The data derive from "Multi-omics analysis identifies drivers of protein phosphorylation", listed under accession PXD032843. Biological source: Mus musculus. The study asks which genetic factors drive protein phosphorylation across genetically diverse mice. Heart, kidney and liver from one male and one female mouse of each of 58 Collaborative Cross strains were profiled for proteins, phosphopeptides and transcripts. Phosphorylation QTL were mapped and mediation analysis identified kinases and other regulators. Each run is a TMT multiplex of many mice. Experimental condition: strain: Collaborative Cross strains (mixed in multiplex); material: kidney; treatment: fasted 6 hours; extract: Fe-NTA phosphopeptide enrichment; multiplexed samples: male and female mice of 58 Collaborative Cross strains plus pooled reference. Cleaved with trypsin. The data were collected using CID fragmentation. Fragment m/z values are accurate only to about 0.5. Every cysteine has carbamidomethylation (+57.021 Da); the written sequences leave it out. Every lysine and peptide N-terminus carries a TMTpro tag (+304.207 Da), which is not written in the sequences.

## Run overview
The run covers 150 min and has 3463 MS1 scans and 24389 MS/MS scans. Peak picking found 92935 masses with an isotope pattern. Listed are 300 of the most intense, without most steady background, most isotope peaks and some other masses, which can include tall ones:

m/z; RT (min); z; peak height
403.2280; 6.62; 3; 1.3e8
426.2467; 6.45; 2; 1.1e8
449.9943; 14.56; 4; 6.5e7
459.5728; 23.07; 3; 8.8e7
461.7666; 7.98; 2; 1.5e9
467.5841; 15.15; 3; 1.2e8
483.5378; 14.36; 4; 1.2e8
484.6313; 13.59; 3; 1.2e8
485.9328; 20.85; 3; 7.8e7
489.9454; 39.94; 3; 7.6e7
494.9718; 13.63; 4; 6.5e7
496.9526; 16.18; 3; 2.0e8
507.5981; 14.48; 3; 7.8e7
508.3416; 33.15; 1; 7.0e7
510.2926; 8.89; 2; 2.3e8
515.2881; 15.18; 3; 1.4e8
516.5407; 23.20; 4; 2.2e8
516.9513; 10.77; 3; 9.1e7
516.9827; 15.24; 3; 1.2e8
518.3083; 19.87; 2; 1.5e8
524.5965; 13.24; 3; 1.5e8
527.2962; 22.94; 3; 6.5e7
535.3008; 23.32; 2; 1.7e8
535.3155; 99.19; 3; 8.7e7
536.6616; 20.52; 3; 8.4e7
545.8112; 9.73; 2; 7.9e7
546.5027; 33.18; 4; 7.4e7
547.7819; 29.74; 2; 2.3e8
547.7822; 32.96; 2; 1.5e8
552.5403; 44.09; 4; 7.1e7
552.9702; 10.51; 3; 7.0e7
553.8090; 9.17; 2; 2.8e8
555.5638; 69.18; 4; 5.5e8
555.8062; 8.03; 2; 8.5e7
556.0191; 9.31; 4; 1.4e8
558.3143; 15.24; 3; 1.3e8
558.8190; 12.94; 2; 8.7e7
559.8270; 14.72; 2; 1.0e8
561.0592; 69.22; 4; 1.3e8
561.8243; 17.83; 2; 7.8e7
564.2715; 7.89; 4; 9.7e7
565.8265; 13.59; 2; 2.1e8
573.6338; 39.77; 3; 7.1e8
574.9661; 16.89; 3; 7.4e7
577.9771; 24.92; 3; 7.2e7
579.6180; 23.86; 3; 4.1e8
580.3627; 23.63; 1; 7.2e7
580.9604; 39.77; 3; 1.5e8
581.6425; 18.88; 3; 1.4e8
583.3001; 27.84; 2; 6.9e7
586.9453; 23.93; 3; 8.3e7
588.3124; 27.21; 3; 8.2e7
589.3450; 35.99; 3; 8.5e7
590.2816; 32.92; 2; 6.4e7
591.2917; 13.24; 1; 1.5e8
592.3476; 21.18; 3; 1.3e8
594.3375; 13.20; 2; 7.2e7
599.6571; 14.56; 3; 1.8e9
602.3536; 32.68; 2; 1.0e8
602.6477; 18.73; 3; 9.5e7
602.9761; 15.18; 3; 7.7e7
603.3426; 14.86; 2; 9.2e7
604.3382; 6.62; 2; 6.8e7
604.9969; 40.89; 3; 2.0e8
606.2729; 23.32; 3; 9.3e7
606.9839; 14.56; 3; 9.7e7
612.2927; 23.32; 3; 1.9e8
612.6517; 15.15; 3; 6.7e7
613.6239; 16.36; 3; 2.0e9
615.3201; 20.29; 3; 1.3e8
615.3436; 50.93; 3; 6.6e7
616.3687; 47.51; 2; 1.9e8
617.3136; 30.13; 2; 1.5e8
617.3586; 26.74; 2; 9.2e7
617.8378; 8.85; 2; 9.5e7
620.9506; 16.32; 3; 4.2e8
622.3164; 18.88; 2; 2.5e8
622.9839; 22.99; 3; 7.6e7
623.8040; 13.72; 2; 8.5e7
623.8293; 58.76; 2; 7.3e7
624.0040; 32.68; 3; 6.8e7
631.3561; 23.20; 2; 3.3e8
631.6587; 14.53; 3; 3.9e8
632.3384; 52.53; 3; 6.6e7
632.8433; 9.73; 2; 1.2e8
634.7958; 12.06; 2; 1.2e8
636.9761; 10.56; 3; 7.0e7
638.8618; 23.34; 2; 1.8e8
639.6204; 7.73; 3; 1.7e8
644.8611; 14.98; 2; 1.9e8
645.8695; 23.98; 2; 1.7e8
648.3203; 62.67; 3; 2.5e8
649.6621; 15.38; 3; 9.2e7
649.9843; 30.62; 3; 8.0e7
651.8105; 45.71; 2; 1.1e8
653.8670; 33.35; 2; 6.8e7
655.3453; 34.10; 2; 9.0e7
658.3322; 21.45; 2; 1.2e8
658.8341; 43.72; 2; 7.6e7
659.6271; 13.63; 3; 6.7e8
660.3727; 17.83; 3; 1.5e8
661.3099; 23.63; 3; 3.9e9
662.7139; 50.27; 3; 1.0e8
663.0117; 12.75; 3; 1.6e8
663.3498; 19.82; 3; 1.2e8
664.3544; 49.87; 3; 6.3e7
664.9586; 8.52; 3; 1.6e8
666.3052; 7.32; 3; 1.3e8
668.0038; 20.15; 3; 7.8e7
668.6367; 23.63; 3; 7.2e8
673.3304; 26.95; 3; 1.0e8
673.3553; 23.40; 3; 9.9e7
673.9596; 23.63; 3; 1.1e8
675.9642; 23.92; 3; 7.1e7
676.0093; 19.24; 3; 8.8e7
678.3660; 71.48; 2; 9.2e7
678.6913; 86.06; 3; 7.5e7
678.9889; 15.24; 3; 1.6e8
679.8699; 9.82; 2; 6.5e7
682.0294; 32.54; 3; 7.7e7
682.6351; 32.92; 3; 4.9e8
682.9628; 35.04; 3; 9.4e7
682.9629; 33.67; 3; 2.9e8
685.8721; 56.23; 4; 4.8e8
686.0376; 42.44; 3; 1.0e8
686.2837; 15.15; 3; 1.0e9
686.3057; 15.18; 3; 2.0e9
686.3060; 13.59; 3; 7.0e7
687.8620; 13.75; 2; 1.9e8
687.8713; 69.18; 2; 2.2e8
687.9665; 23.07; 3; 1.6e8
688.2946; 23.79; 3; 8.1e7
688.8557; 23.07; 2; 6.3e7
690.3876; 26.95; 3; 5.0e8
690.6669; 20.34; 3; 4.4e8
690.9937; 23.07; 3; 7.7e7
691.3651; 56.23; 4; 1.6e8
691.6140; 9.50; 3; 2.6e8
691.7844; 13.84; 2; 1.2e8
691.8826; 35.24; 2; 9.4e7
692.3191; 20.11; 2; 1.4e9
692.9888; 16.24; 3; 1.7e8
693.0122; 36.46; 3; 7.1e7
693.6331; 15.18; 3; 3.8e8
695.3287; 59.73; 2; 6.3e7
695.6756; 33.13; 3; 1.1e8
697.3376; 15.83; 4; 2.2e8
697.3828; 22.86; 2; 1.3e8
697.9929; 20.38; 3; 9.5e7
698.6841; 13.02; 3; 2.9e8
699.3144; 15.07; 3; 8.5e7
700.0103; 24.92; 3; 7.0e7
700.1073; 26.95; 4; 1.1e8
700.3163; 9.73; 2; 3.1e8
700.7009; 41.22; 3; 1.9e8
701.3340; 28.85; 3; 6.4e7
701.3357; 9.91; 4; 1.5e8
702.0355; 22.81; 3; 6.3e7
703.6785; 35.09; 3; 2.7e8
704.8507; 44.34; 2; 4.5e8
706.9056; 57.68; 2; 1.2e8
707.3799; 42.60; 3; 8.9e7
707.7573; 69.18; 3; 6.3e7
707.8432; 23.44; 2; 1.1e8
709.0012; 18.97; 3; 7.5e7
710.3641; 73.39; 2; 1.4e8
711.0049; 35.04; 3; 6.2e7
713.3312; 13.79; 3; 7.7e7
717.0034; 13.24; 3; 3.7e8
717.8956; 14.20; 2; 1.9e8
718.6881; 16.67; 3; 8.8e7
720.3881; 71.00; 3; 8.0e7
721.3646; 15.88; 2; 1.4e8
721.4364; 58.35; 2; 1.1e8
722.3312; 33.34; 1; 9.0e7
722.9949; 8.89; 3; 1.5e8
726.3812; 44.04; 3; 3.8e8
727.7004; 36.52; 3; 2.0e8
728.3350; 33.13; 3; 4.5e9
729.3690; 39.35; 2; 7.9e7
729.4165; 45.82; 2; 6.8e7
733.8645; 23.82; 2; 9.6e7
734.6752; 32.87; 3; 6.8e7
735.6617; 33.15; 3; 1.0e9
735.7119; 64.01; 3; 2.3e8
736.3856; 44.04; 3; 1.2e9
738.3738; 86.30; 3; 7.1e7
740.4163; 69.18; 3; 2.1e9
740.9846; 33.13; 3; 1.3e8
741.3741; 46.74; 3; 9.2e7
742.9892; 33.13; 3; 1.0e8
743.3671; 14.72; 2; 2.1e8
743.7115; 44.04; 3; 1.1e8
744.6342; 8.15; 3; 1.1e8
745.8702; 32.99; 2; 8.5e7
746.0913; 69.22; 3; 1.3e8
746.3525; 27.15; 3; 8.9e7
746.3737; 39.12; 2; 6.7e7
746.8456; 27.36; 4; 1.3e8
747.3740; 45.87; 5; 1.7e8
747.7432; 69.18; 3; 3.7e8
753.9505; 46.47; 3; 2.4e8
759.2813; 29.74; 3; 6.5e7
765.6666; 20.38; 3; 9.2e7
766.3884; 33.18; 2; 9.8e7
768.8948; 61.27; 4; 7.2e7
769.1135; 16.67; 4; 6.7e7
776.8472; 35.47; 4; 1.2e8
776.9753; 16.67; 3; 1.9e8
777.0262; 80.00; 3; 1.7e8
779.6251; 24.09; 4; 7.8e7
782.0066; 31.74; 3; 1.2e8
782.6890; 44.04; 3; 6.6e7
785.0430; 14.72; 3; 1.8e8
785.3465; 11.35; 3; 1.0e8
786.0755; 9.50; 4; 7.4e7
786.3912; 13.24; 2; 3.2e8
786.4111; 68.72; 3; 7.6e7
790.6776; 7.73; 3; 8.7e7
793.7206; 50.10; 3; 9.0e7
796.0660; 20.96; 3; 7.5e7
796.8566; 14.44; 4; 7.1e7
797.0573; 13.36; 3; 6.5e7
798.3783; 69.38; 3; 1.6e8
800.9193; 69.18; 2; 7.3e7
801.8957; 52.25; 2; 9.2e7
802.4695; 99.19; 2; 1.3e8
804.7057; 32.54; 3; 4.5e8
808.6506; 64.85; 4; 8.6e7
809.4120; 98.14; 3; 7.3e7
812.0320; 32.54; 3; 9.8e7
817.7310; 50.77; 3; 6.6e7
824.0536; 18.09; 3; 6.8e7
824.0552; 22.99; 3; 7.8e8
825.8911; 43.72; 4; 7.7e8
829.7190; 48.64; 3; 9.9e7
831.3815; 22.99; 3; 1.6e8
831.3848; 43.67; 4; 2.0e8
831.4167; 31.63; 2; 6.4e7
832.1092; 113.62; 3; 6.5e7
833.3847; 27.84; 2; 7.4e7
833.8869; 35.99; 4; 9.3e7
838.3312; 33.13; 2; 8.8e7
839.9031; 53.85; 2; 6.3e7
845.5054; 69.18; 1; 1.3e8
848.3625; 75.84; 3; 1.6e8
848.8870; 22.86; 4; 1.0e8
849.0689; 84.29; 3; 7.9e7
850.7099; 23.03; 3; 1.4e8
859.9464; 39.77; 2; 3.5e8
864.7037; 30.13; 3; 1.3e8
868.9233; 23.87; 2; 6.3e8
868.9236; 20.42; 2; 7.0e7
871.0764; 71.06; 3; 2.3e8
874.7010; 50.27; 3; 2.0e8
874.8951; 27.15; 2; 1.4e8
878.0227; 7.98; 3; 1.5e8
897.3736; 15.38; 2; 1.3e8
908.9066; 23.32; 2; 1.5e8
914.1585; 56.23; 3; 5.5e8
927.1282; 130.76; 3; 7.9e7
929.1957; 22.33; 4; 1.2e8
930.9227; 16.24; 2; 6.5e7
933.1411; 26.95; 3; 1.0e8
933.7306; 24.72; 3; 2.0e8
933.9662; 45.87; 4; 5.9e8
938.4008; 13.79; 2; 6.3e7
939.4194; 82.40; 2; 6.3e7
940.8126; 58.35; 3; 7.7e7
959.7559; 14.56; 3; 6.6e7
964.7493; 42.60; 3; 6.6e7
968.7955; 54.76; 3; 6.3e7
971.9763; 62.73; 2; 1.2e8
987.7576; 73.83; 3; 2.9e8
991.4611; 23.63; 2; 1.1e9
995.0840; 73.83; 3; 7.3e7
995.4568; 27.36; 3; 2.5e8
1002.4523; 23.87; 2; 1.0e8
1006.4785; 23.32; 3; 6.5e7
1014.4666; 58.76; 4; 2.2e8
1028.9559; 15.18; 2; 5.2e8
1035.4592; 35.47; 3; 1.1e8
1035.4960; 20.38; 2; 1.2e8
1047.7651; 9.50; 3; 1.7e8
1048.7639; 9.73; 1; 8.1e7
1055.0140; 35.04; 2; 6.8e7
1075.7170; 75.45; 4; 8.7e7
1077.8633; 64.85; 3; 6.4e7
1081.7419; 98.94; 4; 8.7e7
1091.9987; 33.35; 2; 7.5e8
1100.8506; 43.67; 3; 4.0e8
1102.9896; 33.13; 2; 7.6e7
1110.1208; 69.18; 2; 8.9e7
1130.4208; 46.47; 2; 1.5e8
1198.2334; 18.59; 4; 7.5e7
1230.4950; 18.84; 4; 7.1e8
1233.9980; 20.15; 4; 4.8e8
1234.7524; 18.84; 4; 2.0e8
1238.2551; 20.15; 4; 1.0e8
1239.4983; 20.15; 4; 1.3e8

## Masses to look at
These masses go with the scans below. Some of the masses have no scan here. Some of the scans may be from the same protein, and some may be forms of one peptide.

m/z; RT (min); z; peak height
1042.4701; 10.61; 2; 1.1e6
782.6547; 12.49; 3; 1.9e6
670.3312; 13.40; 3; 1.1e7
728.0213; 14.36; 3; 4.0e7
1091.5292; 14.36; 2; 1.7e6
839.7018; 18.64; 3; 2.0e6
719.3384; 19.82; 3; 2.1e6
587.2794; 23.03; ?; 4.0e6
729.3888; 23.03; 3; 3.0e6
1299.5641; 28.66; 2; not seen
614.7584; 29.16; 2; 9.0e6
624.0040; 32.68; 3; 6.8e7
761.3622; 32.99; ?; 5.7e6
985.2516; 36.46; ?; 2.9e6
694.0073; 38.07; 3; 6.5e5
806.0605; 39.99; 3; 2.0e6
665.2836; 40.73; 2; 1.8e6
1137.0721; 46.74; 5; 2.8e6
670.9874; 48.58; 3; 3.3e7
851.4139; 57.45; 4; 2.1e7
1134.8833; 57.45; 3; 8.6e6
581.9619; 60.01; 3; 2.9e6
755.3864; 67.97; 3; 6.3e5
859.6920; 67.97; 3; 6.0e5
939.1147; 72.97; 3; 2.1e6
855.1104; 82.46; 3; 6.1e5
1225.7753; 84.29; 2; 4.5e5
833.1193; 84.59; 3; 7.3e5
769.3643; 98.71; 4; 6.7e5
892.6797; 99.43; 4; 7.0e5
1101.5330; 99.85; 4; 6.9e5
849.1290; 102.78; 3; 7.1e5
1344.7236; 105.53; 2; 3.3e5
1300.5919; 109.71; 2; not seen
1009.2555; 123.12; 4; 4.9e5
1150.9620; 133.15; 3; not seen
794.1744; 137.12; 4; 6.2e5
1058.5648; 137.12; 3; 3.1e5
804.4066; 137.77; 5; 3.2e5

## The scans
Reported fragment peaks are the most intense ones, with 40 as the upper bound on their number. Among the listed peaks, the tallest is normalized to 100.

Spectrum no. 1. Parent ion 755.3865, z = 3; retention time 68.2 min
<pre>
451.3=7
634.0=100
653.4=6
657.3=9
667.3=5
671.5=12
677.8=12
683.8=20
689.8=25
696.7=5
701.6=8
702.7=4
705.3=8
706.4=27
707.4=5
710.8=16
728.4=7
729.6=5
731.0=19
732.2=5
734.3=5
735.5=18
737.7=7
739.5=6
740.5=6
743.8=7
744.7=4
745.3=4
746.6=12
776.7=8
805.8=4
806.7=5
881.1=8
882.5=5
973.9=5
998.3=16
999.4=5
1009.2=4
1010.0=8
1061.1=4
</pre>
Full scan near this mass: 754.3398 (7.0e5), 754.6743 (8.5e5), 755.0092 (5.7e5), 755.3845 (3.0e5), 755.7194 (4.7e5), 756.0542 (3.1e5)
Peptide candidates: no peptide assigned

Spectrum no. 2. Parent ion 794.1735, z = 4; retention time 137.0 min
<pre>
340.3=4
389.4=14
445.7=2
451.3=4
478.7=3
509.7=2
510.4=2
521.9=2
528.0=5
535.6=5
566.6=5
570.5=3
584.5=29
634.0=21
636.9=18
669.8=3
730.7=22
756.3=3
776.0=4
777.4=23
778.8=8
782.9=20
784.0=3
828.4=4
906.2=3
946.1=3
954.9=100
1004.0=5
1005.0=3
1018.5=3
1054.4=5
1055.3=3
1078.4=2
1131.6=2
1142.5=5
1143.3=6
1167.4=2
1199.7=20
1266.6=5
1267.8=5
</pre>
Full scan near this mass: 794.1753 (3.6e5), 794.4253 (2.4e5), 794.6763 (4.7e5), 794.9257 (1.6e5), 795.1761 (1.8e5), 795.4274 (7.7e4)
Peptide candidates: {"ENS[Phospho]LPEIVPPPFHTVLELPDNK": "high"}
From: Rho GTPase-activating protein 31 (Arhgap31, A6X8Z5)
Interpreted peaks: 389.4 [y4++], 445.7 [y5++], 451.3 [y1], 510.4 [y6++], 584.5 [b7++], 634.0 [b8++], 636.9 [y14+++], 730.7 [b11-H3PO4++ or b10++], 777.4 [y4], 782.9 [y18+++], 828.4 [b4], 906.2 [y13++], 954.9 [y14++], 1004.0 [y15++], 1054.4 [b6], 1055.3 [b6 isotope], 1142.5 [b17++], 1167.4 [b7], 1266.6 [b8]

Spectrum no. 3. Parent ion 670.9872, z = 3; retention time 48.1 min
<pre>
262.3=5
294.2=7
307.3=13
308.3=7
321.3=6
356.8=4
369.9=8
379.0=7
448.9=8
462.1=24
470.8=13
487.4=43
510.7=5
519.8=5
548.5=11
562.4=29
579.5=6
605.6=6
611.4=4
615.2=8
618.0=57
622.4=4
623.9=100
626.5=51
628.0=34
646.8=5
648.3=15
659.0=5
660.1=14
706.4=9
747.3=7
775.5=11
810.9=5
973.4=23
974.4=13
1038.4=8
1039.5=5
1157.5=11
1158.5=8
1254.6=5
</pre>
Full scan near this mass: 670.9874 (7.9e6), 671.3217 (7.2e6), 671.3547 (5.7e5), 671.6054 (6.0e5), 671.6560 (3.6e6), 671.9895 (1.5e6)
Peptide candidates: {"STS[Phospho]PPPSPEVWAESR": "low", "S[Phospho]TSPPPSPEVWAESR": "very low", "ST[Phospho]SPPPSPEVWAESR": "very low"}
The peaks do not settle the modification site.
From: Dematin (Dmtn, Q9WV69)
Interpreted peaks (top candidate): 462.1 [y4], 470.8 [b7-H3PO4++], 487.4 [y8++], 510.7 [b7-H2O++], 562.4 [b3-H3PO4], 579.5 [y10++], 623.9 [b9-H2O++], 628.0 [y11++], 648.3 [y5], 660.1 [b3], 747.3 [y6], 775.5 [b11++], 973.4 [y8], 974.4 [y8 isotope], 1038.4 [b7], 1039.5 [b7 isotope], 1157.5 [y10], 1158.5 [y10 isotope], 1254.6 [y11]

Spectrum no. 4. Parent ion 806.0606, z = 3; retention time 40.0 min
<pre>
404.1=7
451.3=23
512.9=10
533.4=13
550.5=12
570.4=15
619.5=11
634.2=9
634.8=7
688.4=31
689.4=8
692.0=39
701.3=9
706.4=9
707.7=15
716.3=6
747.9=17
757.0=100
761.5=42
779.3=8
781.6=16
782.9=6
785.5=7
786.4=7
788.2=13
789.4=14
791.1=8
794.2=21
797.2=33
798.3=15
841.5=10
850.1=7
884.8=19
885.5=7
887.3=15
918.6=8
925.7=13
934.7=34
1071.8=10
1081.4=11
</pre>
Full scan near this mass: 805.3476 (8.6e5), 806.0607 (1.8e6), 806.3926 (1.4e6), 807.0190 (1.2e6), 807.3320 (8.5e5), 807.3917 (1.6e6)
Peptide candidates: {"VEPAWHDQDETSS[Phospho]VK": "low", "VEPAWHDQDETS[Phospho]SVK": "low", "VEPAWHDQDET[Phospho]SSVK": "very low"}
The peaks do not settle the modification site.
From: La-related protein 1 (Larp1, Q6ZQ58)
Interpreted peaks (top candidate): 451.3 [y1], 512.9 [b6++], 533.4 [b2], 550.5 [y2], 570.4 [b7++], 619.5 [y3-H3PO4], 634.2 [b8++], 692.0 [b9++], 701.3 [b4], 706.4 [y4-H3PO4], 716.3 [y10-H3PO4++], 841.5 [b12-H2O++], 884.8 [b13-H3PO4++ or y12-H2O++], 887.3 [b5 or y5-H2O], 934.7 [b14-H3PO4++]

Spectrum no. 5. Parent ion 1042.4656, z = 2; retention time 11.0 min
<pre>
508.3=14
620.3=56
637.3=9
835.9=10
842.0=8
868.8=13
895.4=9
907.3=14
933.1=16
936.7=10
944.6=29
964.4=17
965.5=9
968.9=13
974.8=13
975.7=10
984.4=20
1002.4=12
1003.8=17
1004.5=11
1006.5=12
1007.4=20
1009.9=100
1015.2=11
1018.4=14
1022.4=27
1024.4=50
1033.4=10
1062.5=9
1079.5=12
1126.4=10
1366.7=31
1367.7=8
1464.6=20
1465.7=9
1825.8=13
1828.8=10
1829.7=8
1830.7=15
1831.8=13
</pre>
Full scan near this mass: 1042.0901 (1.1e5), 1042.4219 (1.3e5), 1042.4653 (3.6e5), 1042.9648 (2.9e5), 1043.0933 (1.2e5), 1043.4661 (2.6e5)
Peptide candidates: {"AEDGTEDS[Phospho]EEEGK": "high"}
From: Inactive tyrosine-protein kinase PEAK1 (Peak1, Q69Z38)
Interpreted peaks: 508.3 [y2], 620.3 [b3], 637.3 [y3], 895.4 [y5], 964.4 [y6-H3PO4], 965.5 [y6-H3PO4 isotope], 1004.5 [b7-H2O], 1022.4 [b7], 1033.4 [prec-H2O++], 1062.5 [y6], 1079.5 [y7-H3PO4], 1366.7 [y10-H3PO4], 1367.7 [y10-H3PO4 isotope], 1464.6 [y10], 1465.7 [y10 isotope]

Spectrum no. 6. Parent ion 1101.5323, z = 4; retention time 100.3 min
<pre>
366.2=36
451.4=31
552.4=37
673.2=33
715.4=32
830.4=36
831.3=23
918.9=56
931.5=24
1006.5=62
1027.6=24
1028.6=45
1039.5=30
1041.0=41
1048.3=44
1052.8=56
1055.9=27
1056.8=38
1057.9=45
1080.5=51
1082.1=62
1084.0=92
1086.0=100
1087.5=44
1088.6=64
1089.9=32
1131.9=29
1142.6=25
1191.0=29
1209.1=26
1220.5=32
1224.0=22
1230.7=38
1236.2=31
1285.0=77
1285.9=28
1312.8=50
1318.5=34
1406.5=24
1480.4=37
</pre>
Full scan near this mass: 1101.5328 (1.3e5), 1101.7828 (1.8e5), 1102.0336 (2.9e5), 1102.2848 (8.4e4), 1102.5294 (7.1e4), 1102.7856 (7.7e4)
Peptide candidates: {"LHSS[Phospho]NPNLCADIEFQTPPSHLTDPLESSTDYTK": "very low", "LHS[Phospho]SNPNLCADIEFQTPPSHLTDPLESSTDYTK": "very low", "LHSSNPNLCADIEFQT[Phospho]PPSHLTDPLESSTDYTK": "very low", "LHSSNPNLCADIEFQTPPS[Phospho]HLTDPLESSTDYTK": "very low"}
The peaks do not settle the modification site.
From: Oxysterol-binding protein-related protein 6 (Osbpl6, Q8BXR9), if the peptide is right
Interpreted peaks (top candidate): 451.4 [y1], 552.4 [y2], 715.4 [y3], 830.4 [y4], 831.3 [y4 isotope], 931.5 [y5], 1039.5 [y16-NH3++ or y16-H2O++], 1048.3 [y16++], 1055.9 [b15++], 1285.0 [y20++ or b31+++], 1318.5 [b32+++], 1480.4 [b23++]

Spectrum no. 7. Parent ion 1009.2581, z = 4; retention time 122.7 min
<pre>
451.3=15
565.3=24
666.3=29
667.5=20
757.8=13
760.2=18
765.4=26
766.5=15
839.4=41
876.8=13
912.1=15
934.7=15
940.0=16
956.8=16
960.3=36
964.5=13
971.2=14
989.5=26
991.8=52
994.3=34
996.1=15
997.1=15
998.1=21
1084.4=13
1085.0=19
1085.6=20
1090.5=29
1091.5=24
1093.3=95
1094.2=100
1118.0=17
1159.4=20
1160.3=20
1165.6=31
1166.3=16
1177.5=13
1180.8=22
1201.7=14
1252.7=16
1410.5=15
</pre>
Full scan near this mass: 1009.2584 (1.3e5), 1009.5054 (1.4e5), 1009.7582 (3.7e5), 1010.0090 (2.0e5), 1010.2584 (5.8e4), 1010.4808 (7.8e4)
Peptide candidates: {"LQS[Phospho]TEFSPSGSEAGSPGLQIYPYEM[Oxidation]LVVTNK": "very low", "LQSTEFS[Phospho]PSGSEAGSPGLQIYPYEM[Oxidation]LVVTNK": "very low", "LQST[Phospho]EFSPSGSEAGSPGLQIYPYEM[Oxidation]LVVTNK": "very low", "LQSTEFSPSGSEAGS[Phospho]PGLQIYPYEM[Oxidation]LVVTNK": "very low"}
The peaks do not settle the modification site.
From: a variant or close relative of Dematin (Dmtn, Q9WV69)
Interpreted peaks (top candidate): 451.3 [y1], 565.3 [y2], 666.3 [y3], 765.4 [y4], 766.5 [y4 isotope], 839.4 [y11++], 876.8 [b15-H3PO4++], 1090.5 [b6], 1091.5 [b6 isotope], 1093.3 [y16++], 1159.4 [b7-H2O], 1165.6 [y18++], 1177.5 [b7]

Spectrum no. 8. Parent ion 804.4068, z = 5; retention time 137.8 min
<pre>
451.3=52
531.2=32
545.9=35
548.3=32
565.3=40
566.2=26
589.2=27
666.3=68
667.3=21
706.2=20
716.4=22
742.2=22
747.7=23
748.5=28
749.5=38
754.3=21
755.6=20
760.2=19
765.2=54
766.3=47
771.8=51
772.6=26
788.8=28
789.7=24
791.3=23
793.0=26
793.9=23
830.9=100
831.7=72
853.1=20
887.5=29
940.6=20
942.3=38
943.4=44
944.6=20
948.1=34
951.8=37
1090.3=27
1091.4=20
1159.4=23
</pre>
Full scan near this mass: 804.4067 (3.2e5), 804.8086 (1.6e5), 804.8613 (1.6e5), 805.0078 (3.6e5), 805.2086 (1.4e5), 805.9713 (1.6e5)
Peptide candidates: {"LQSTEFS[Phospho]PSGSEAGSPGLQIYPYEMLVVTNK": "very low", "LQS[Phospho]TEFSPSGSEAGSPGLQIYPYEMLVVTNK": "very low", "LQSTEFSPSGSEAGS[Phospho]PGLQIYPYEMLVVTNK": "very low", "LQST[Phospho]EFSPSGSEAGSPGLQIYPYEMLVVTNK": "very low"}
The peaks do not settle the modification site.
From: a variant or close relative of Dematin (Dmtn, Q9WV69), if the peptide is right
Interpreted peaks (top candidate): 451.3 [y1], 565.3 [y2], 666.3 [y3], 667.3 [y3 isotope], 716.4 [b4-H2O], 749.5 [y10++], 765.2 [y4], 830.9 [y11++], 887.5 [y12++], 1159.4 [b7-H2O]

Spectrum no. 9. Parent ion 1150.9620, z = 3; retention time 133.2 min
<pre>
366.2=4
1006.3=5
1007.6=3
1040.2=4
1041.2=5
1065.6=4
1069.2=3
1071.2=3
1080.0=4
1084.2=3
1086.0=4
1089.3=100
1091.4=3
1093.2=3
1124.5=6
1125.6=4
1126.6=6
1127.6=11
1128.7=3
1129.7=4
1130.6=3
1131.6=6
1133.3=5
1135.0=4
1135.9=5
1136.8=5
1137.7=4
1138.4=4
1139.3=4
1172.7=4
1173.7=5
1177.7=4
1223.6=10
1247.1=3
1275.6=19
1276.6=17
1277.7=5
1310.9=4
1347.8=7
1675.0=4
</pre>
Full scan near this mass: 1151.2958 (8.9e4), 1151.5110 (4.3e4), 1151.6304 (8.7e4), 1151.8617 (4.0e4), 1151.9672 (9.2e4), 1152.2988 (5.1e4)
Peptide candidates: {"NLS[Phospho]PPLTPAPPPPTPLEEEPEVLLSK": "medium", "NLSPPLT[Phospho]PAPPPPTPLEEEPEVLLSK": "very low"}
The peaks do not settle the modification site.
From: Rho GTPase-activating protein 31 (Arhgap31, A6X8Z5)
Interpreted peaks (top candidate): 1006.3 [b6], 1040.2 [y16++], 1177.7 [b9-H3PO4], 1223.6 [y20++], 1275.6 [b9], 1276.6 [b9 isotope], 1347.8 [y9]

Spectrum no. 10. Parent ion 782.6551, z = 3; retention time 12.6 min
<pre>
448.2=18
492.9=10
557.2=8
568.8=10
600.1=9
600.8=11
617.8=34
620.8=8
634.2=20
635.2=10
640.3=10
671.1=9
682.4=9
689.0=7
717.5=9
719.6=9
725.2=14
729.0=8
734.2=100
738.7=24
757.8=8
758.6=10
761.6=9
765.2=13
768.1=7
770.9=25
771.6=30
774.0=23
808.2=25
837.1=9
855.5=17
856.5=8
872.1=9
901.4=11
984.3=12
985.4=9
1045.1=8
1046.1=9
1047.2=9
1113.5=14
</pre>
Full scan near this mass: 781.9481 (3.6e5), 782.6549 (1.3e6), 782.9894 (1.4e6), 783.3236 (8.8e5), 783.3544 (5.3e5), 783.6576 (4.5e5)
Peptide candidates: {"TSFSQEQSCDS[Phospho]AGEGSER": "medium", "TSFSQEQS[Phospho]CDSAGEGSER": "very low"}
The peaks do not settle the modification site.
From: Rho GTPase-activating protein 12 (Arhgap12, Q8C0D4)
Interpreted peaks (top candidate): 448.2 [y4], 568.8 [y11-H3PO4++], 617.8 [y11++], 634.2 [y6], 635.2 [y6 isotope], 640.3 [b3], 855.5 [b5], 856.5 [b5 isotope], 872.1 [y8], 984.3 [b6], 985.4 [b6 isotope]

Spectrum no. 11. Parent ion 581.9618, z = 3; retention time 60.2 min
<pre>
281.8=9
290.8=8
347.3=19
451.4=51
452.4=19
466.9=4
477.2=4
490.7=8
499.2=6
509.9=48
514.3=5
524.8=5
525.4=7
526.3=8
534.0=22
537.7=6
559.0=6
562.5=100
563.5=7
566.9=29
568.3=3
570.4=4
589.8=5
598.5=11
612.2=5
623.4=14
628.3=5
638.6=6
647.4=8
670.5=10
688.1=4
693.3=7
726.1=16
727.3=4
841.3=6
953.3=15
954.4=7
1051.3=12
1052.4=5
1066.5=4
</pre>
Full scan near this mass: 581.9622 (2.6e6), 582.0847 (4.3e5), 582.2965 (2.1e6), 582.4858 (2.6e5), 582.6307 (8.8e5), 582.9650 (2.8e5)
Peptide candidates: {"SS[Phospho]DDYVLEK": "very low", "S[Phospho]SDDYVLEK": "very low"}
The peaks do not settle the modification site.
From: DNA excision repair protein ERCC-6 (Ercc6, F8VPZ5), if the peptide is right
Interpreted peaks (top candidate): 290.8 [y2++], 347.3 [y3++], 451.4 [y1], 452.4 [y1 isotope], 526.3 [b6++], 534.0 [b7-H3PO4++], 559.0 [b2], 598.5 [b8-H3PO4++], 647.4 [b8++], 693.3 [y3], 953.3 [b6-H3PO4], 954.4 [b6-H3PO4 isotope], 1051.3 [b6], 1052.4 [b6 isotope], 1066.5 [b7-H3PO4]

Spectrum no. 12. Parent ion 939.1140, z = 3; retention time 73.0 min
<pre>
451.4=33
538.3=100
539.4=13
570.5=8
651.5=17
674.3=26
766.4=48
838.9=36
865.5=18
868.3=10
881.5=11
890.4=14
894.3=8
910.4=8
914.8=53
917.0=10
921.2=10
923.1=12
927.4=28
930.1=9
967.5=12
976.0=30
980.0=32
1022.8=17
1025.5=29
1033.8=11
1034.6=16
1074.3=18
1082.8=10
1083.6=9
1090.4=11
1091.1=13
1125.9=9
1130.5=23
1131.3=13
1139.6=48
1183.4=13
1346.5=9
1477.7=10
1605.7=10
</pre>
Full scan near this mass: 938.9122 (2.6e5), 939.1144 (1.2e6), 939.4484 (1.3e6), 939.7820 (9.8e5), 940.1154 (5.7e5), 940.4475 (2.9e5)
Peptide candidates: {"TQS[Phospho]APNFTDMQANCVDISK": "medium", "T[Phospho]QSAPNFTDMQANCVDISK": "very low"}
The peaks do not settle the modification site.
From: Oxysterol-binding protein-related protein 6 (Osbpl6, Q8BXR9)
Interpreted peaks (top candidate): 451.4 [y1], 538.3 [y2], 539.4 [y2 isotope], 570.5 [y7++], 651.5 [y3], 766.4 [y4], 838.9 [b12++], 865.5 [y5], 917.0 [y13++], 927.4 [b14-H3PO4++], 976.0 [b14++], 1022.8 [y15++], 1025.5 [y6], 1033.8 [b16-H3PO4++], 1082.8 [b16++], 1090.4 [b17-H3PO4++], 1130.5 [b7], 1131.3 [b7 isotope], 1139.6 [y7], 1183.4 [b18++], 1346.5 [b9], 1477.7 [b10], 1605.7 [b11]

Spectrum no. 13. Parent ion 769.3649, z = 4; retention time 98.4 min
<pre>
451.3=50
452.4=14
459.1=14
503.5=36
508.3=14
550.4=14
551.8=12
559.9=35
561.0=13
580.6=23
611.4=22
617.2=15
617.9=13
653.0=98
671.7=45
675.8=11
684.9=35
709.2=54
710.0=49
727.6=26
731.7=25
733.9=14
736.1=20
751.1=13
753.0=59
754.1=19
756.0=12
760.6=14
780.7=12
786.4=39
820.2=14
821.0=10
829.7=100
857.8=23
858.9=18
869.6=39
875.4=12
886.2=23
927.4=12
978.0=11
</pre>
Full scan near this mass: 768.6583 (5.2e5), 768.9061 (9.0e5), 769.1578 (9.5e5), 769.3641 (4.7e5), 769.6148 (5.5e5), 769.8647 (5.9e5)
Peptide candidates: {"PMGTDQAIDALSSDFTCSS[Phospho]PTGK": "low", "PMGTDQAIDALSSDFTCSSPT[Phospho]GK": "very low", "PMGTDQAIDALSSDFTCS[Phospho]SPTGK": "very low"}
The peaks do not settle the modification site.
From: Calpastatin (Cast, P51125)
Interpreted peaks (top candidate): 451.3 [y1], 452.4 [y1 isotope], 508.3 [y2], 611.4 [y8++], 684.9 [y9++], 709.2 [b11++], 753.0 [b12++], 829.7 [y12++], 886.2 [y13++], 927.4 [b15++], 978.0 [b16++]

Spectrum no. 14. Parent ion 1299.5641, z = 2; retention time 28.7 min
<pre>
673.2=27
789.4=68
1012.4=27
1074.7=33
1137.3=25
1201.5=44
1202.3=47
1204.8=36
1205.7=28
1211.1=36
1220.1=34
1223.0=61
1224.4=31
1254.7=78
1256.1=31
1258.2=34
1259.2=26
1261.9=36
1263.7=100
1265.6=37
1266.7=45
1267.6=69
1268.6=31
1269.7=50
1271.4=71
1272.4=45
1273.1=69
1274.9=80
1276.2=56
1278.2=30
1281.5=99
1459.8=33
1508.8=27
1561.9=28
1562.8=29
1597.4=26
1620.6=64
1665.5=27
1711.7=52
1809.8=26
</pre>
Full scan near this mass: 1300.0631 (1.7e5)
Peptide candidates: {"IQQDSES[Phospho]GDELSSSSTEQMR": "very low", "IQQDS[Phospho]ESGDELSSSSTEQMR": "very low"}
The peaks do not settle the modification site.
From: Rho GTPase-activating protein 12 (Arhgap12, Q8C0D4), if the peptide is right
Interpreted peaks (top candidate): 789.4 [b4], 1012.4 [y9], 1074.7 [b7-H3PO4], 1254.7 [y11], 1711.7 [y16-H3PO4], 1809.8 [y16]

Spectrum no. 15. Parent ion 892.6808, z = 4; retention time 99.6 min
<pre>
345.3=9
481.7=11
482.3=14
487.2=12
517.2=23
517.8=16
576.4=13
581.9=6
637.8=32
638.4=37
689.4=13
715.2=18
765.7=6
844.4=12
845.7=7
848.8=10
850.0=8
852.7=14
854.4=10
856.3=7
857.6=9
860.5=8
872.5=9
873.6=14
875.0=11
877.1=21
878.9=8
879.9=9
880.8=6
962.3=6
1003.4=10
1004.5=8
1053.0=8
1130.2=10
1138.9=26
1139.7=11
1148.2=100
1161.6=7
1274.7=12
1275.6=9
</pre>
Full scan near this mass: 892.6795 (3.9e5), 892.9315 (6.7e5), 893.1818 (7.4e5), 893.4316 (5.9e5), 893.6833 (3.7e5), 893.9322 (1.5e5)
Peptide candidates: {"TVAISDAAQLPQDYCTTPGGTLFSTT[Phospho]PGGTR": "low", "TVAISDAAQLPQDYCTTPGGTLFST[Phospho]TPGGTR": "very low", "TVAISDAAQLPQDYCTTPGGTLFS[Phospho]TTPGGTR": "very low", "TVAISDAAQLPQDYCTT[Phospho]PGGTLFSTTPGGTR": "very low"}
The peaks do not settle the modification site.
From: Eukaryotic translation initiation factor 4E-binding protein 2 (Eif4ebp2, P70445)
Interpreted peaks (top candidate): 487.2 [y5], 576.4 [b3], 637.8 [y12++], 689.4 [b4], 765.7 [y15++], 856.3 [y8], 873.6 [b6-H2O], 962.3 [b7], 1003.4 [y9], 1161.6 [b9], 1274.7 [y12 or b10]

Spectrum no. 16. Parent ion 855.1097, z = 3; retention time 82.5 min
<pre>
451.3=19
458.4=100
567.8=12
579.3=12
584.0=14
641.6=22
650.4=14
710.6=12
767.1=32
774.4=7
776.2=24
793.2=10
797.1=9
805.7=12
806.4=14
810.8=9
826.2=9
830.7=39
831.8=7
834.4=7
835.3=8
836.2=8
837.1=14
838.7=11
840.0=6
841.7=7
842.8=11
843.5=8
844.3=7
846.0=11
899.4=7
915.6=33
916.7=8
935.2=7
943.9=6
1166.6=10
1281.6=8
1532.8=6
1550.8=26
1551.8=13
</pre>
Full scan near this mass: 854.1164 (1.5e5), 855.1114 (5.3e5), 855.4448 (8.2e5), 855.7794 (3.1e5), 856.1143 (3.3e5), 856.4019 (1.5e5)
Peptide candidates: {"IIESEEEFSS[Phospho]LPPAAQK": "low", "IIESEEEFS[Phospho]SLPPAAQK": "very low"}
The peaks do not settle the modification site.
From: Rho GTPase-activating protein 31 (Arhgap31, A6X8Z5)
Interpreted peaks (top candidate): 451.3 [y1], 458.4 [y6++], 567.8 [b7++], 579.3 [y2], 641.6 [b8++], 650.4 [y3], 776.2 [b11-H3PO4++], 915.6 [y6], 916.7 [y6 isotope], 1281.6 [b8], 1550.8 [b11-H3PO4], 1551.8 [b11-H3PO4 isotope]

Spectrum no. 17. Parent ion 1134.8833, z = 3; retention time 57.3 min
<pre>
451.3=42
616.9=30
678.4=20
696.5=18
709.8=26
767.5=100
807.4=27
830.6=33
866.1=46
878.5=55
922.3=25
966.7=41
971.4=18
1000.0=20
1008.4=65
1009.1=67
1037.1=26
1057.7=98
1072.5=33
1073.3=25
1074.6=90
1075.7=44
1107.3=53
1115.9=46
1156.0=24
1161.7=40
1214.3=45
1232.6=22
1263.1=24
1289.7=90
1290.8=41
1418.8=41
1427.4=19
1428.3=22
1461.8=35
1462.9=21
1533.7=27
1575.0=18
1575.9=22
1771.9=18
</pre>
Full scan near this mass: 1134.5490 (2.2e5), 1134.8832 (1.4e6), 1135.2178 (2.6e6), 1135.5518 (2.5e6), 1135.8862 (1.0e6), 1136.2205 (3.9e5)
Peptide candidates: {"YEVAAQHEADDGS[Phospho]ALGDGASPVAEQVK": "high"}
From: Y+L amino acid transporter 1 (Slc7a7, Q9Z1K8)
Interpreted peaks: 451.3 [y1], 616.9 [b8++ or y9++], 678.4 [y3 or b3-H2O], 696.5 [b3], 709.8 [b10++], 767.5 [b11++ or b4], 807.4 [y4], 830.6 [b13-H3PO4++], 866.1 [b14-H3PO4++], 878.5 [y5], 922.3 [b15-H3PO4++], 971.4 [b15++], 1000.0 [b16++], 1008.4 [b17-H3PO4++], 1037.1 [b18-H3PO4++ or y19-H3PO4++], 1057.7 [b17++], 1072.5 [b19-H3PO4++], 1074.6 [y7], 1075.7 [y7 isotope], 1115.9 [b20-H3PO4++], 1156.0 [b20-H2O++], 1161.7 [y8], 1214.3 [b22-H3PO4++], 1232.6 [b8 or y9], 1263.1 [b22++], 1289.7 [y10], 1290.8 [y10 isotope], 1427.4 [b25++], 1461.8 [y12], 1462.9 [y12 isotope], 1533.7 [b11], 1575.0 [y13], 1575.9 [y13 isotope], 1771.9 [y16-H3PO4]

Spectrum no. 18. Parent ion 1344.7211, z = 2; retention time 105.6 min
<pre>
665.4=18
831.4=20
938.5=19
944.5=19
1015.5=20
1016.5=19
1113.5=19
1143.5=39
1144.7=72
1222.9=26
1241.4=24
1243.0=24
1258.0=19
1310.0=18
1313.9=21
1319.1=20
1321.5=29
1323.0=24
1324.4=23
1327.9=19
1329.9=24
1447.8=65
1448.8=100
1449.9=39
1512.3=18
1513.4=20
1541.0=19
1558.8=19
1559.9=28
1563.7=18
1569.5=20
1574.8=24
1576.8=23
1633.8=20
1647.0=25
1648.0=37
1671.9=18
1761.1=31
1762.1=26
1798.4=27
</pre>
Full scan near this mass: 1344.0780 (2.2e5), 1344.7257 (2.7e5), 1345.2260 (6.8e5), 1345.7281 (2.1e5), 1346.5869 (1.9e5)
Peptide candidates: {"S[Phospho]VSEAALAQPEGLLGTDTLK": "low", "SVS[Phospho]EAALAQPEGLLGTDTLK": "low"}
The peaks do not settle the modification site.
From: Hormone-sensitive lipase (Lipe, P54310)
Interpreted peaks (top candidate): 665.4 [y3], 831.4 [b6-H3PO4], 938.5 [y6], 944.5 [b7-H3PO4], 1015.5 [b8-H3PO4], 1113.5 [b8], 1143.5 [b9-H3PO4], 1241.4 [b9], 1447.8 [y11], 1558.8 [y12-NH3], 1647.0 [y13]

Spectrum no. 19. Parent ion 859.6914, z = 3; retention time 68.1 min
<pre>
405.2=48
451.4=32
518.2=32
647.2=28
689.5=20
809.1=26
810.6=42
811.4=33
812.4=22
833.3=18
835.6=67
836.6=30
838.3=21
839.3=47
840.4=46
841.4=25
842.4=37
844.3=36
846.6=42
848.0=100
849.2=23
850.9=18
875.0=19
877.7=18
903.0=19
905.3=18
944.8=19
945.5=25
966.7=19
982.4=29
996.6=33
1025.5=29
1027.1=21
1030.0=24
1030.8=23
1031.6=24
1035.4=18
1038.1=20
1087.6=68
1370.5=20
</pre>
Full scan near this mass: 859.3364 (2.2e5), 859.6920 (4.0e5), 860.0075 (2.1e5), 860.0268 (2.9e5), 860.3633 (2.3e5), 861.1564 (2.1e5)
Peptide candidates: {"NTFTAWSEEDS[Phospho]DYEIDDR": "fairly high", "NTFTAWS[Phospho]EEDSDYEIDDR": "very low"}
The peaks do not settle the modification site.
From: La-related protein 1 (Larp1, Q6ZQ58)
Interpreted peaks (top candidate): 405.2 [y3], 518.2 [y4], 647.2 [y5], 810.6 [y6], 835.6 [b12-H3PO4++], 839.3 [b5], 905.3 [y14++], 1025.5 [b6], 1030.8 [b14++ or y17-H3PO4++], 1038.1 [b15-H3PO4++], 1370.5 [b9]

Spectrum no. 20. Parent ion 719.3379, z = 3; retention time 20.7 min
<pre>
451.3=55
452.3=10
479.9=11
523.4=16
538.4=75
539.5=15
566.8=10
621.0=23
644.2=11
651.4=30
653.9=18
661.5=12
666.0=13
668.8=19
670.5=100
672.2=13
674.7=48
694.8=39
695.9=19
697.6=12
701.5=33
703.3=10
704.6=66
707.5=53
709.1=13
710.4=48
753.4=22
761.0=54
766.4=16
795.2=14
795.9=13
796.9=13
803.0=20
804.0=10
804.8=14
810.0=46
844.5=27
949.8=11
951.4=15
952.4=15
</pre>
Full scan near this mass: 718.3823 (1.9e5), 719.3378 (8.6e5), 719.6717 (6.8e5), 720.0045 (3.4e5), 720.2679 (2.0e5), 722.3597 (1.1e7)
Peptide candidates: {"MHASSTGS[Phospho]SCDLSK": "very low", "MHASS[Phospho]TGSSCDLSK": "very low", "MHAS[Phospho]STGSSCDLSK": "very low", "MHASST[Phospho]GSSCDLSK": "very low"}
The peaks do not settle the modification site.
From: Rho GTPase-activating protein 31 (Arhgap31, A6X8Z5)
Interpreted peaks (top candidate): 451.3 [y1], 452.3 [y1 isotope], 479.9 [b7-H2O++], 523.4 [b8-H3PO4++], 538.4 [y2], 539.5 [y2 isotope], 566.8 [b9-H3PO4++], 621.0 [y9-H3PO4++], 644.2 [b3], 651.4 [y3], 704.6 [b11-H3PO4++ or y10-H2O++], 753.4 [b11++], 761.0 [b12-H3PO4++], 766.4 [y4], 810.0 [b12++], 844.5 [b13-H2O++]

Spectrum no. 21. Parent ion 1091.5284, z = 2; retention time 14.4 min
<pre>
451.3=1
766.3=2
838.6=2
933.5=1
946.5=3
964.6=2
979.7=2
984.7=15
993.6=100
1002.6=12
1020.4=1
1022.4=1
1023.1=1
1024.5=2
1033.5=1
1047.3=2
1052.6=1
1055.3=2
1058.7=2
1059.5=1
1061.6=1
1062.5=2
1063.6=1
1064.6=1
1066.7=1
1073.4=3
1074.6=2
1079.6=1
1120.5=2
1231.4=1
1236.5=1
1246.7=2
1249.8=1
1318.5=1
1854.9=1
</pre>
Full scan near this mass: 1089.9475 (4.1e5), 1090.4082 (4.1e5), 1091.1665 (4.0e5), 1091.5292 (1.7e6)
Peptide candidates: {"TKS[Phospho]DES[Phospho]GEEK": "fairly high"}
From: La-related protein 1 (Larp1, Q6ZQ58)
Interpreted peaks: 451.3 [y1], 766.3 [y4], 838.6 [b2], 964.6 [y6-H3PO4], 1079.6 [y7-H3PO4], 1120.5 [b4]

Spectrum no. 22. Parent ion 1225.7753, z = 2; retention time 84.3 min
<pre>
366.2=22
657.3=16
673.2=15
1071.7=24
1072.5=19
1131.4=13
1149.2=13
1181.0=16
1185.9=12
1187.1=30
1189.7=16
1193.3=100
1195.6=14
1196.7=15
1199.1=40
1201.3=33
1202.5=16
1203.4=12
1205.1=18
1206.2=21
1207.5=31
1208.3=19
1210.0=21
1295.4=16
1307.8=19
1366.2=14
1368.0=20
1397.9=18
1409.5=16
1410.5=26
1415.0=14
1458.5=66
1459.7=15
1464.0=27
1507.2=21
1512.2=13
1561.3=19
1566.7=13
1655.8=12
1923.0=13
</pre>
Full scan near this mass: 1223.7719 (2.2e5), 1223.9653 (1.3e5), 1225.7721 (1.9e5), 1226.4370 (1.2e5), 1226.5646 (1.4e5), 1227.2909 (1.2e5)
Peptide candidates: no reliable match

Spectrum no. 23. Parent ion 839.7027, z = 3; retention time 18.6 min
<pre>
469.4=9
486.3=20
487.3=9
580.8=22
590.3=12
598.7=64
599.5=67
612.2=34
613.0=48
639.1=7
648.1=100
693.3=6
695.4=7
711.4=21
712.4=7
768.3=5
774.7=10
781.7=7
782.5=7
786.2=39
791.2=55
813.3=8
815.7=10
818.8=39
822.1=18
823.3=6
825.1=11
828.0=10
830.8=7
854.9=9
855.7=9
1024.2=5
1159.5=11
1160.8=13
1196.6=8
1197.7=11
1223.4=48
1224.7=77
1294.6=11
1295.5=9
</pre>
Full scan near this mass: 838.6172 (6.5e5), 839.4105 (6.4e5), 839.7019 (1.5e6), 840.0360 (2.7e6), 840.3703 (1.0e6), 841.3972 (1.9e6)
Peptide candidates: {"S[Phospho]ISHPESGDPPTM[Oxidation]AEGEGYR": "low", "SIS[Phospho]HPESGDPPTM[Oxidation]AEGEGYR": "very low", "SISHPES[Phospho]GDPPTM[Oxidation]AEGEGYR": "very low"}
The peaks do not settle the modification site.
From: Acyl-coenzyme A thioesterase 11 (Acot11, Q8VHQ9)
Interpreted peaks (top candidate): 469.4 [b6-H3PO4++], 590.3 [b8++], 598.7 [b9-H3PO4++], 612.2 [y11++], 648.1 [b9++], 693.3 [y6-NH3], 711.4 [b4-H3PO4], 712.4 [b4-H3PO4 isotope], 791.2 [b4-H2O], 854.9 [y16++], 855.7 [b14-H3PO4++], 1196.6 [b9-H3PO4], 1223.4 [y11], 1294.6 [b9], 1295.5 [b9 isotope]

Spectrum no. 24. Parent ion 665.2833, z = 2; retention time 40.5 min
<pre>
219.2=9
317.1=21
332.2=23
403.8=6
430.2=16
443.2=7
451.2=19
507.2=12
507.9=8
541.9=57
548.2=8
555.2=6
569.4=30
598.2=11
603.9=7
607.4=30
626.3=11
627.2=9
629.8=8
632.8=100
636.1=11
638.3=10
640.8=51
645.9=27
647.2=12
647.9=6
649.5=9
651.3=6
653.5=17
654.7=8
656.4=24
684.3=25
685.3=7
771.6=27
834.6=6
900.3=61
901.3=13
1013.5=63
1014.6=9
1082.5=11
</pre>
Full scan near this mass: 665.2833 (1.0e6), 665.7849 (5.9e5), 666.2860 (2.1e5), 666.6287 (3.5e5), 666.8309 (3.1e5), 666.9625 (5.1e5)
Peptide candidates: {"SYESEIS[Phospho]M": "high"}
From: Hydroxylysine kinase (Hykk, Q5U5V2)
Interpreted peaks: 219.2 [y2-H3PO4], 317.1 [y2], 332.2 [y3-H3PO4], 430.2 [y3], 548.2 [y5-H3PO4], 555.2 [b2], 684.3 [b3], 685.3 [b3 isotope], 771.6 [b4], 900.3 [b5], 901.3 [b5 isotope], 1013.5 [b6], 1014.6 [b6 isotope], 1082.5 [b7-H3PO4]

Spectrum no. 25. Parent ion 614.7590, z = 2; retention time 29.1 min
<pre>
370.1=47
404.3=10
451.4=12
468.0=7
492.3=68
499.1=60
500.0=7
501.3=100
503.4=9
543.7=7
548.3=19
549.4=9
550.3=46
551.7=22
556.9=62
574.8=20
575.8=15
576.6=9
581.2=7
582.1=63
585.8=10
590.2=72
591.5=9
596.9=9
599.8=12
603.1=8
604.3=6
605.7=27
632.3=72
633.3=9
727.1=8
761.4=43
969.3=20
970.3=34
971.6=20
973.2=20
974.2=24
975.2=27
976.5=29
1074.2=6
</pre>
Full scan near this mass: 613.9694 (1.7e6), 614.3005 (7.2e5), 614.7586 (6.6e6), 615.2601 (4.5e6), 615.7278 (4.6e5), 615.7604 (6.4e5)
Peptide candidates: no reliable match

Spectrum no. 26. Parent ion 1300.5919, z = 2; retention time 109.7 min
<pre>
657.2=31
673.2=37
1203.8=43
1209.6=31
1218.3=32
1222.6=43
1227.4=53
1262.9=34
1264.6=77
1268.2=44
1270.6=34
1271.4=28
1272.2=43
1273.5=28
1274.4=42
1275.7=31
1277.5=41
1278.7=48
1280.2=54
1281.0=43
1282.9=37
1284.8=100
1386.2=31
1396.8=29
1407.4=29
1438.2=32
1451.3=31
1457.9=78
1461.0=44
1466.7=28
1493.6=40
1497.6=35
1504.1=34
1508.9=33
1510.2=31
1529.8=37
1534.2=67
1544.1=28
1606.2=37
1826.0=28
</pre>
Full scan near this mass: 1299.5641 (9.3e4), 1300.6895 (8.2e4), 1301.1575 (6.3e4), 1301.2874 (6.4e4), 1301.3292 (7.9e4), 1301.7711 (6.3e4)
Peptide candidates: none found

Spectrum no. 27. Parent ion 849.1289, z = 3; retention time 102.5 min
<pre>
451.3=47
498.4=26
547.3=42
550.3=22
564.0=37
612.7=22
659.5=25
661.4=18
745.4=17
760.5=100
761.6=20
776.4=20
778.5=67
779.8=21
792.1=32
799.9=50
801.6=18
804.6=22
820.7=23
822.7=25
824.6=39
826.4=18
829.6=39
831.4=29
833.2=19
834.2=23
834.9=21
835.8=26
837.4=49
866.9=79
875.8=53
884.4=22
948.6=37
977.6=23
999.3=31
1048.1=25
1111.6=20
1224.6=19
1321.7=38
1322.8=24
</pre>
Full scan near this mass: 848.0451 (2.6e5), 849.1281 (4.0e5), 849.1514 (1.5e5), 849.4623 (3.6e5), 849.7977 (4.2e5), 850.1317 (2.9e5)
Peptide candidates: {"SS[Phospho]QGVLHMPLYTSPIVK": "low", "S[Phospho]SQGVLHMPLYTSPIVK": "low"}
The peaks do not settle the modification site.
From: Hormone-sensitive lipase (Lipe, P54310)
Interpreted peaks (top candidate): 451.3 [y1], 498.4 [b7-H3PO4++], 547.3 [b7++], 550.3 [y2], 564.0 [b8-H3PO4++], 612.7 [b8++ or y8++], 661.4 [b9++ or y9++], 745.4 [b5-H3PO4], 760.5 [y4], 761.6 [y4 isotope], 799.9 [b11++], 826.4 [b5-NH3], 884.4 [b13-H2O++], 948.6 [y6], 999.3 [b16-H3PO4++], 1048.1 [b16++], 1111.6 [y7], 1224.6 [b8], 1321.7 [y9], 1322.8 [y9 isotope]

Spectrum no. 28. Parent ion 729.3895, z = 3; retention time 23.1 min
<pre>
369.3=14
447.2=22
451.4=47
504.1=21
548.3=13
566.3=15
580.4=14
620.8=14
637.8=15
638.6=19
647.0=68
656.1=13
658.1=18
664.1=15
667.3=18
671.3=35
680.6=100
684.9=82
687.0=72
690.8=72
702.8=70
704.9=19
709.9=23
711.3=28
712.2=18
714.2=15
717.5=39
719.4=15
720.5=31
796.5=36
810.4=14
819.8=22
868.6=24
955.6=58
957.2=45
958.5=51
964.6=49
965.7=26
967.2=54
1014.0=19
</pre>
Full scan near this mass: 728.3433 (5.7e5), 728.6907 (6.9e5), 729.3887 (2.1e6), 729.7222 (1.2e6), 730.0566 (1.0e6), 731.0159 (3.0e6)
Peptide candidates: {"KSS[Phospho]LGNDETDK": "medium", "KS[Phospho]SLGNDETDK": "very low"}
The peaks do not settle the modification site.
From: Protein cordon-bleu (Cobl, Q5NBX1)
Interpreted peaks (top candidate): 369.3 [b1++], 447.2 [b3-H3PO4++ or y5-H2O++], 451.4 [y1], 504.1 [b4-H3PO4++], 548.3 [y2-H2O], 566.3 [y2], 638.6 [b6++], 647.0 [b7-H3PO4++], 667.3 [y3], 711.3 [b8-H3PO4++], 796.5 [y4 or a2], 819.8 [b10-H3PO4++], 868.6 [b10++]

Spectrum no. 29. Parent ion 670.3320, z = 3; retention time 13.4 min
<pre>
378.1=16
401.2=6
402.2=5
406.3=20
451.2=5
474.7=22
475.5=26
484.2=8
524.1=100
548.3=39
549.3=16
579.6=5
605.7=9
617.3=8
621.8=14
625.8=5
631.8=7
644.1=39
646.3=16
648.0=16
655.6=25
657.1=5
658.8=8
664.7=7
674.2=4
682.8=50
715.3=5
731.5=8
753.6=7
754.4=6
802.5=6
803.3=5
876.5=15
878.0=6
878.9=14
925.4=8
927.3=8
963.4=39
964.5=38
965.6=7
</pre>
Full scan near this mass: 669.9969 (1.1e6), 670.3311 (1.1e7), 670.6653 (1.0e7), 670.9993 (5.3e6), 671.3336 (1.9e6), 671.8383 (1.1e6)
Peptide candidates: {"TPGNCEPPHS[Phospho]PK": "high"}
From: Protein cordon-bleu (Cobl, Q5NBX1)
Interpreted peaks: 378.1 [a1 or y4-H3PO4++], 406.3 [b1], 451.2 [y1], 474.7 [y6-H3PO4++], 524.1 [y6++], 548.3 [y2], 549.3 [y2 isotope], 617.3 [y3-H3PO4], 646.3 [a4], 648.0 [b9++], 674.2 [b4], 682.8 [b10-H3PO4++], 715.3 [y3], 802.5 [y11++], 963.4 [b6]

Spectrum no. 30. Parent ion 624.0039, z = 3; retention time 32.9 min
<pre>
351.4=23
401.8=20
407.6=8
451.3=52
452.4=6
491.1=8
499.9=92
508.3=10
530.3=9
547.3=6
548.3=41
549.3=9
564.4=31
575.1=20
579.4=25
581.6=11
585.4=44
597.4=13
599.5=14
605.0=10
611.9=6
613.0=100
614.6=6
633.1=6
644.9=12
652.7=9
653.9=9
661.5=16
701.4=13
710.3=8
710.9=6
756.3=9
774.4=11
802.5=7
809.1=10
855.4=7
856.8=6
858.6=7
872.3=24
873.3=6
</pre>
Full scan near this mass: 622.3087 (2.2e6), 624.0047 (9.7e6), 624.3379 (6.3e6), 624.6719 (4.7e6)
Peptide candidates: {"SSS[Phospho]PEPVTHLK": "medium", "SS[Phospho]SPEPVTHLK": "very low", "S[Phospho]SSPEPVTHLK": "very low"}
The peaks do not settle the modification site.
From: Rho GTPase-activating protein 1 (Arhgap1, Q5FWK3)
Interpreted peaks (top candidate): 351.4 [y3++], 401.8 [y4++], 451.3 [y1 or y5++], 499.9 [y6++], 547.3 [y2-NH3], 548.3 [b3-H3PO4], 549.3 [b3-H3PO4 isotope], 564.4 [y2], 585.4 [b8++], 605.0 [b9-H3PO4++], 613.0 [y8++], 644.9 [b9-H2O++], 653.9 [b9++], 661.5 [b10-H3PO4++], 701.4 [y3], 710.3 [b10++], 774.4 [b5-H3PO4], 802.5 [y4], 872.3 [b5], 873.3 [b5 isotope]

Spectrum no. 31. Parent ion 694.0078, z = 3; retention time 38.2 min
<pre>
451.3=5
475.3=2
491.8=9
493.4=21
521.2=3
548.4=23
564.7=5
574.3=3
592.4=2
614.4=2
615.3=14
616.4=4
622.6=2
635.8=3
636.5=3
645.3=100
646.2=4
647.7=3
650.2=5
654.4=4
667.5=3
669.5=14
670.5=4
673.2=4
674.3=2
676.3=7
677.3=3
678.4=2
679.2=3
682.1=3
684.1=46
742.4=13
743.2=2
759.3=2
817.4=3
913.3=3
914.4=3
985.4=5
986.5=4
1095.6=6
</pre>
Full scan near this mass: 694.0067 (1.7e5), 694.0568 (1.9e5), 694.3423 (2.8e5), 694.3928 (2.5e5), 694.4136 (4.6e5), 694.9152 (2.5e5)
Peptide candidates: {"YQEQELPPS[Phospho]PPSAPR": "low", "YQEQELPPSPPS[Phospho]APR": "low"}
The peaks do not settle the modification site.
From: Ras-related protein R-Ras (Rras, P10833)
Interpreted peaks (top candidate): 491.8 [b5++], 493.4 [y9++], 548.4 [b6++], 614.4 [y11++], 645.3 [b8++], 669.5 [y12-H2O++], 985.4 [y9], 986.5 [y9 isotope], 1095.6 [b6]

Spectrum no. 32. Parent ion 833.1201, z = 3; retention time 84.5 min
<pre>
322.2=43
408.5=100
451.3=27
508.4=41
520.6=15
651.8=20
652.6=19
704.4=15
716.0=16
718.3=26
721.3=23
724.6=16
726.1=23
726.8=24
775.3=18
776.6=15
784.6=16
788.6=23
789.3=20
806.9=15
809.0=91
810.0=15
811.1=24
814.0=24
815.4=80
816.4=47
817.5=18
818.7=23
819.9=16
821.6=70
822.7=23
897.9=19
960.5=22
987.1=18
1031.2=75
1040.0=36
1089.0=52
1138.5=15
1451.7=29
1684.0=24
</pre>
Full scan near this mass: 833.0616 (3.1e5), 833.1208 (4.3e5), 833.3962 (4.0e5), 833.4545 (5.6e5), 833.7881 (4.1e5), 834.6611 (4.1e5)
Peptide candidates: {"TIS[Phospho]PPSAVVETDTPPIGK": "low", "TISPPS[Phospho]AVVETDTPPIGK": "very low"}
The peaks do not settle the modification site.
From: Protein cordon-bleu (Cobl, Q5NBX1)
Interpreted peaks (top candidate): 408.5 [y5++], 451.3 [y1], 508.4 [y2], 718.3 [y4], 721.3 [y11-H2O++], 815.4 [y5], 816.4 [y5 isotope], 897.9 [y15-NH3++ or y15-H2O++], 1138.5 [b9-H3PO4]

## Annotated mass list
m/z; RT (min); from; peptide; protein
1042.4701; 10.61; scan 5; AEDGTEDS[Phospho]EEEGK; Peak1
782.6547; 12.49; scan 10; TSFSQEQSCDS[Phospho]AGEGSER (site uncertain); Arhgap12
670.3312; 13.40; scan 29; TPGNCEPPHS[Phospho]PK; Cobl
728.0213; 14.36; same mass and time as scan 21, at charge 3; TKS[Phospho]DES[Phospho]GEEK; Larp1
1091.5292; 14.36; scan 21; TKS[Phospho]DES[Phospho]GEEK; Larp1
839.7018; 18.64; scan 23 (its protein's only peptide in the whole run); S[Phospho]ISHPESGDPPTM[Oxidation]AEGEGYR (site uncertain); Acot11 (rests on one peptide)
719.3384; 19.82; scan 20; MHASSTGS[Phospho]SCDLSK (site uncertain); Arhgap31
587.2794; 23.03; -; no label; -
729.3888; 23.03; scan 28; KSS[Phospho]LGNDETDK (site uncertain); Cobl
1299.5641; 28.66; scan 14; IQQDSES[Phospho]GDELSSSSTEQMR (only a guess); Arhgap12, if the peptide is right
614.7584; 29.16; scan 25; no label; -
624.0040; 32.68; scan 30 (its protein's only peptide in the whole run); SSS[Phospho]PEPVTHLK (site uncertain); Arhgap1 (rests on one peptide)
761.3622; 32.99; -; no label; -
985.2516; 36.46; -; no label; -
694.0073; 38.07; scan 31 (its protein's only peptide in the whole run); YQEQELPPS[Phospho]PPSAPR (site uncertain); Rras (rests on one peptide)
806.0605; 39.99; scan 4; VEPAWHDQDETSS[Phospho]VK (site uncertain); Larp1
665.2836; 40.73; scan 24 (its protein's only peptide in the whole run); SYESEIS[Phospho]M; Hykk (rests on one peptide)
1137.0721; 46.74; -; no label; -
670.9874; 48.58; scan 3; STS[Phospho]PPPSPEVWAESR (site uncertain); Dmtn
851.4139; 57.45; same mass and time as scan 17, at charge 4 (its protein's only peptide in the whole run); YEVAAQHEADDGS[Phospho]ALGDGASPVAEQVK; Slc7a7 (rests on one peptide)
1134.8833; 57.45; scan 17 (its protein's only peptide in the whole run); YEVAAQHEADDGS[Phospho]ALGDGASPVAEQVK; Slc7a7 (rests on one peptide)
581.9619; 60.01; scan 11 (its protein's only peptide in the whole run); SS[Phospho]DDYVLEK (only a guess); Ercc6, if the peptide is right (rests on one peptide)
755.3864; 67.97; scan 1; no label; -
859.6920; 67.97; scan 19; NTFTAWSEEDS[Phospho]DYEIDDR (site uncertain); Larp1
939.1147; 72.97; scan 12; TQS[Phospho]APNFTDMQANCVDISK (site uncertain); Osbpl6
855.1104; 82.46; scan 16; IIESEEEFSS[Phospho]LPPAAQK (site uncertain); Arhgap31
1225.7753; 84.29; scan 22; no label; -
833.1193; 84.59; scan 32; TIS[Phospho]PPSAVVETDTPPIGK (site uncertain); Cobl
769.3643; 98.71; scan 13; PMGTDQAIDALSSDFTCSS[Phospho]PTGK (site uncertain); Cast
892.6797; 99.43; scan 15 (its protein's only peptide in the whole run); TVAISDAAQLPQDYCTTPGGTLFSTT[Phospho]PGGTR (site uncertain); Eif4ebp2 (rests on one peptide)
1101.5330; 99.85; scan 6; LHSS[Phospho]NPNLCADIEFQTPPSHLTDPLESSTDYTK (only a guess); Osbpl6, if the peptide is right
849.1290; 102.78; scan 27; SS[Phospho]QGVLHMPLYTSPIVK (site uncertain); Lipe
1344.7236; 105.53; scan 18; S[Phospho]VSEAALAQPEGLLGTDTLK (site uncertain); Lipe
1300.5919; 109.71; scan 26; no label; -
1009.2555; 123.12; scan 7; LQS[Phospho]TEFSPSGSEAGSPGLQIYPYEM[Oxidation]LVVTNK (site uncertain); a variant or close relative of Dmtn
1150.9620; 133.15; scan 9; NLS[Phospho]PPLTPAPPPPTPLEEEPEVLLSK (site uncertain); Arhgap31
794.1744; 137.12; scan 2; ENS[Phospho]LPEIVPPPFHTVLELPDNK; Arhgap31
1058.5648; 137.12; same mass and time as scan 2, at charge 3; ENS[Phospho]LPEIVPPPFHTVLELPDNK; Arhgap31
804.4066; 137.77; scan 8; LQSTEFS[Phospho]PSGSEAGSPGLQIYPYEMLVVTNK (only a guess); a variant or close relative of Dmtn, if the peptide is right

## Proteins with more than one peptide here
- Scans 2, 9, 16 and 20: 4 peptides of Rho GTPase-activating protein 31 (Arhgap31, A6X8Z5). These scans cover residues 270-291, 377-390, 649-665 and 763-788 of its 1425 residues.
- Scans 3 and 7: 2 peptides of Dematin (Dmtn, Q9WV69) or of its close relatives. Scan 8 may belong here too.
- Scans 4, 19 and 21: 3 peptides of La-related protein 1 (Larp1, Q6ZQ58). These scans cover residues 196-205, 287-301 and 598-615 of its 1072 residues.
- Scans 18 and 27: 2 peptides of Hormone-sensitive lipase (Lipe, P54310). These scans cover residues 557-576 and 650-666 of its 759 residues.
- Scans 28, 29 and 32: 3 peptides of Protein cordon-bleu (Cobl, Q5NBX1). These scans cover residues 233-243, 824-841 and 1119-1130 of its 1337 residues.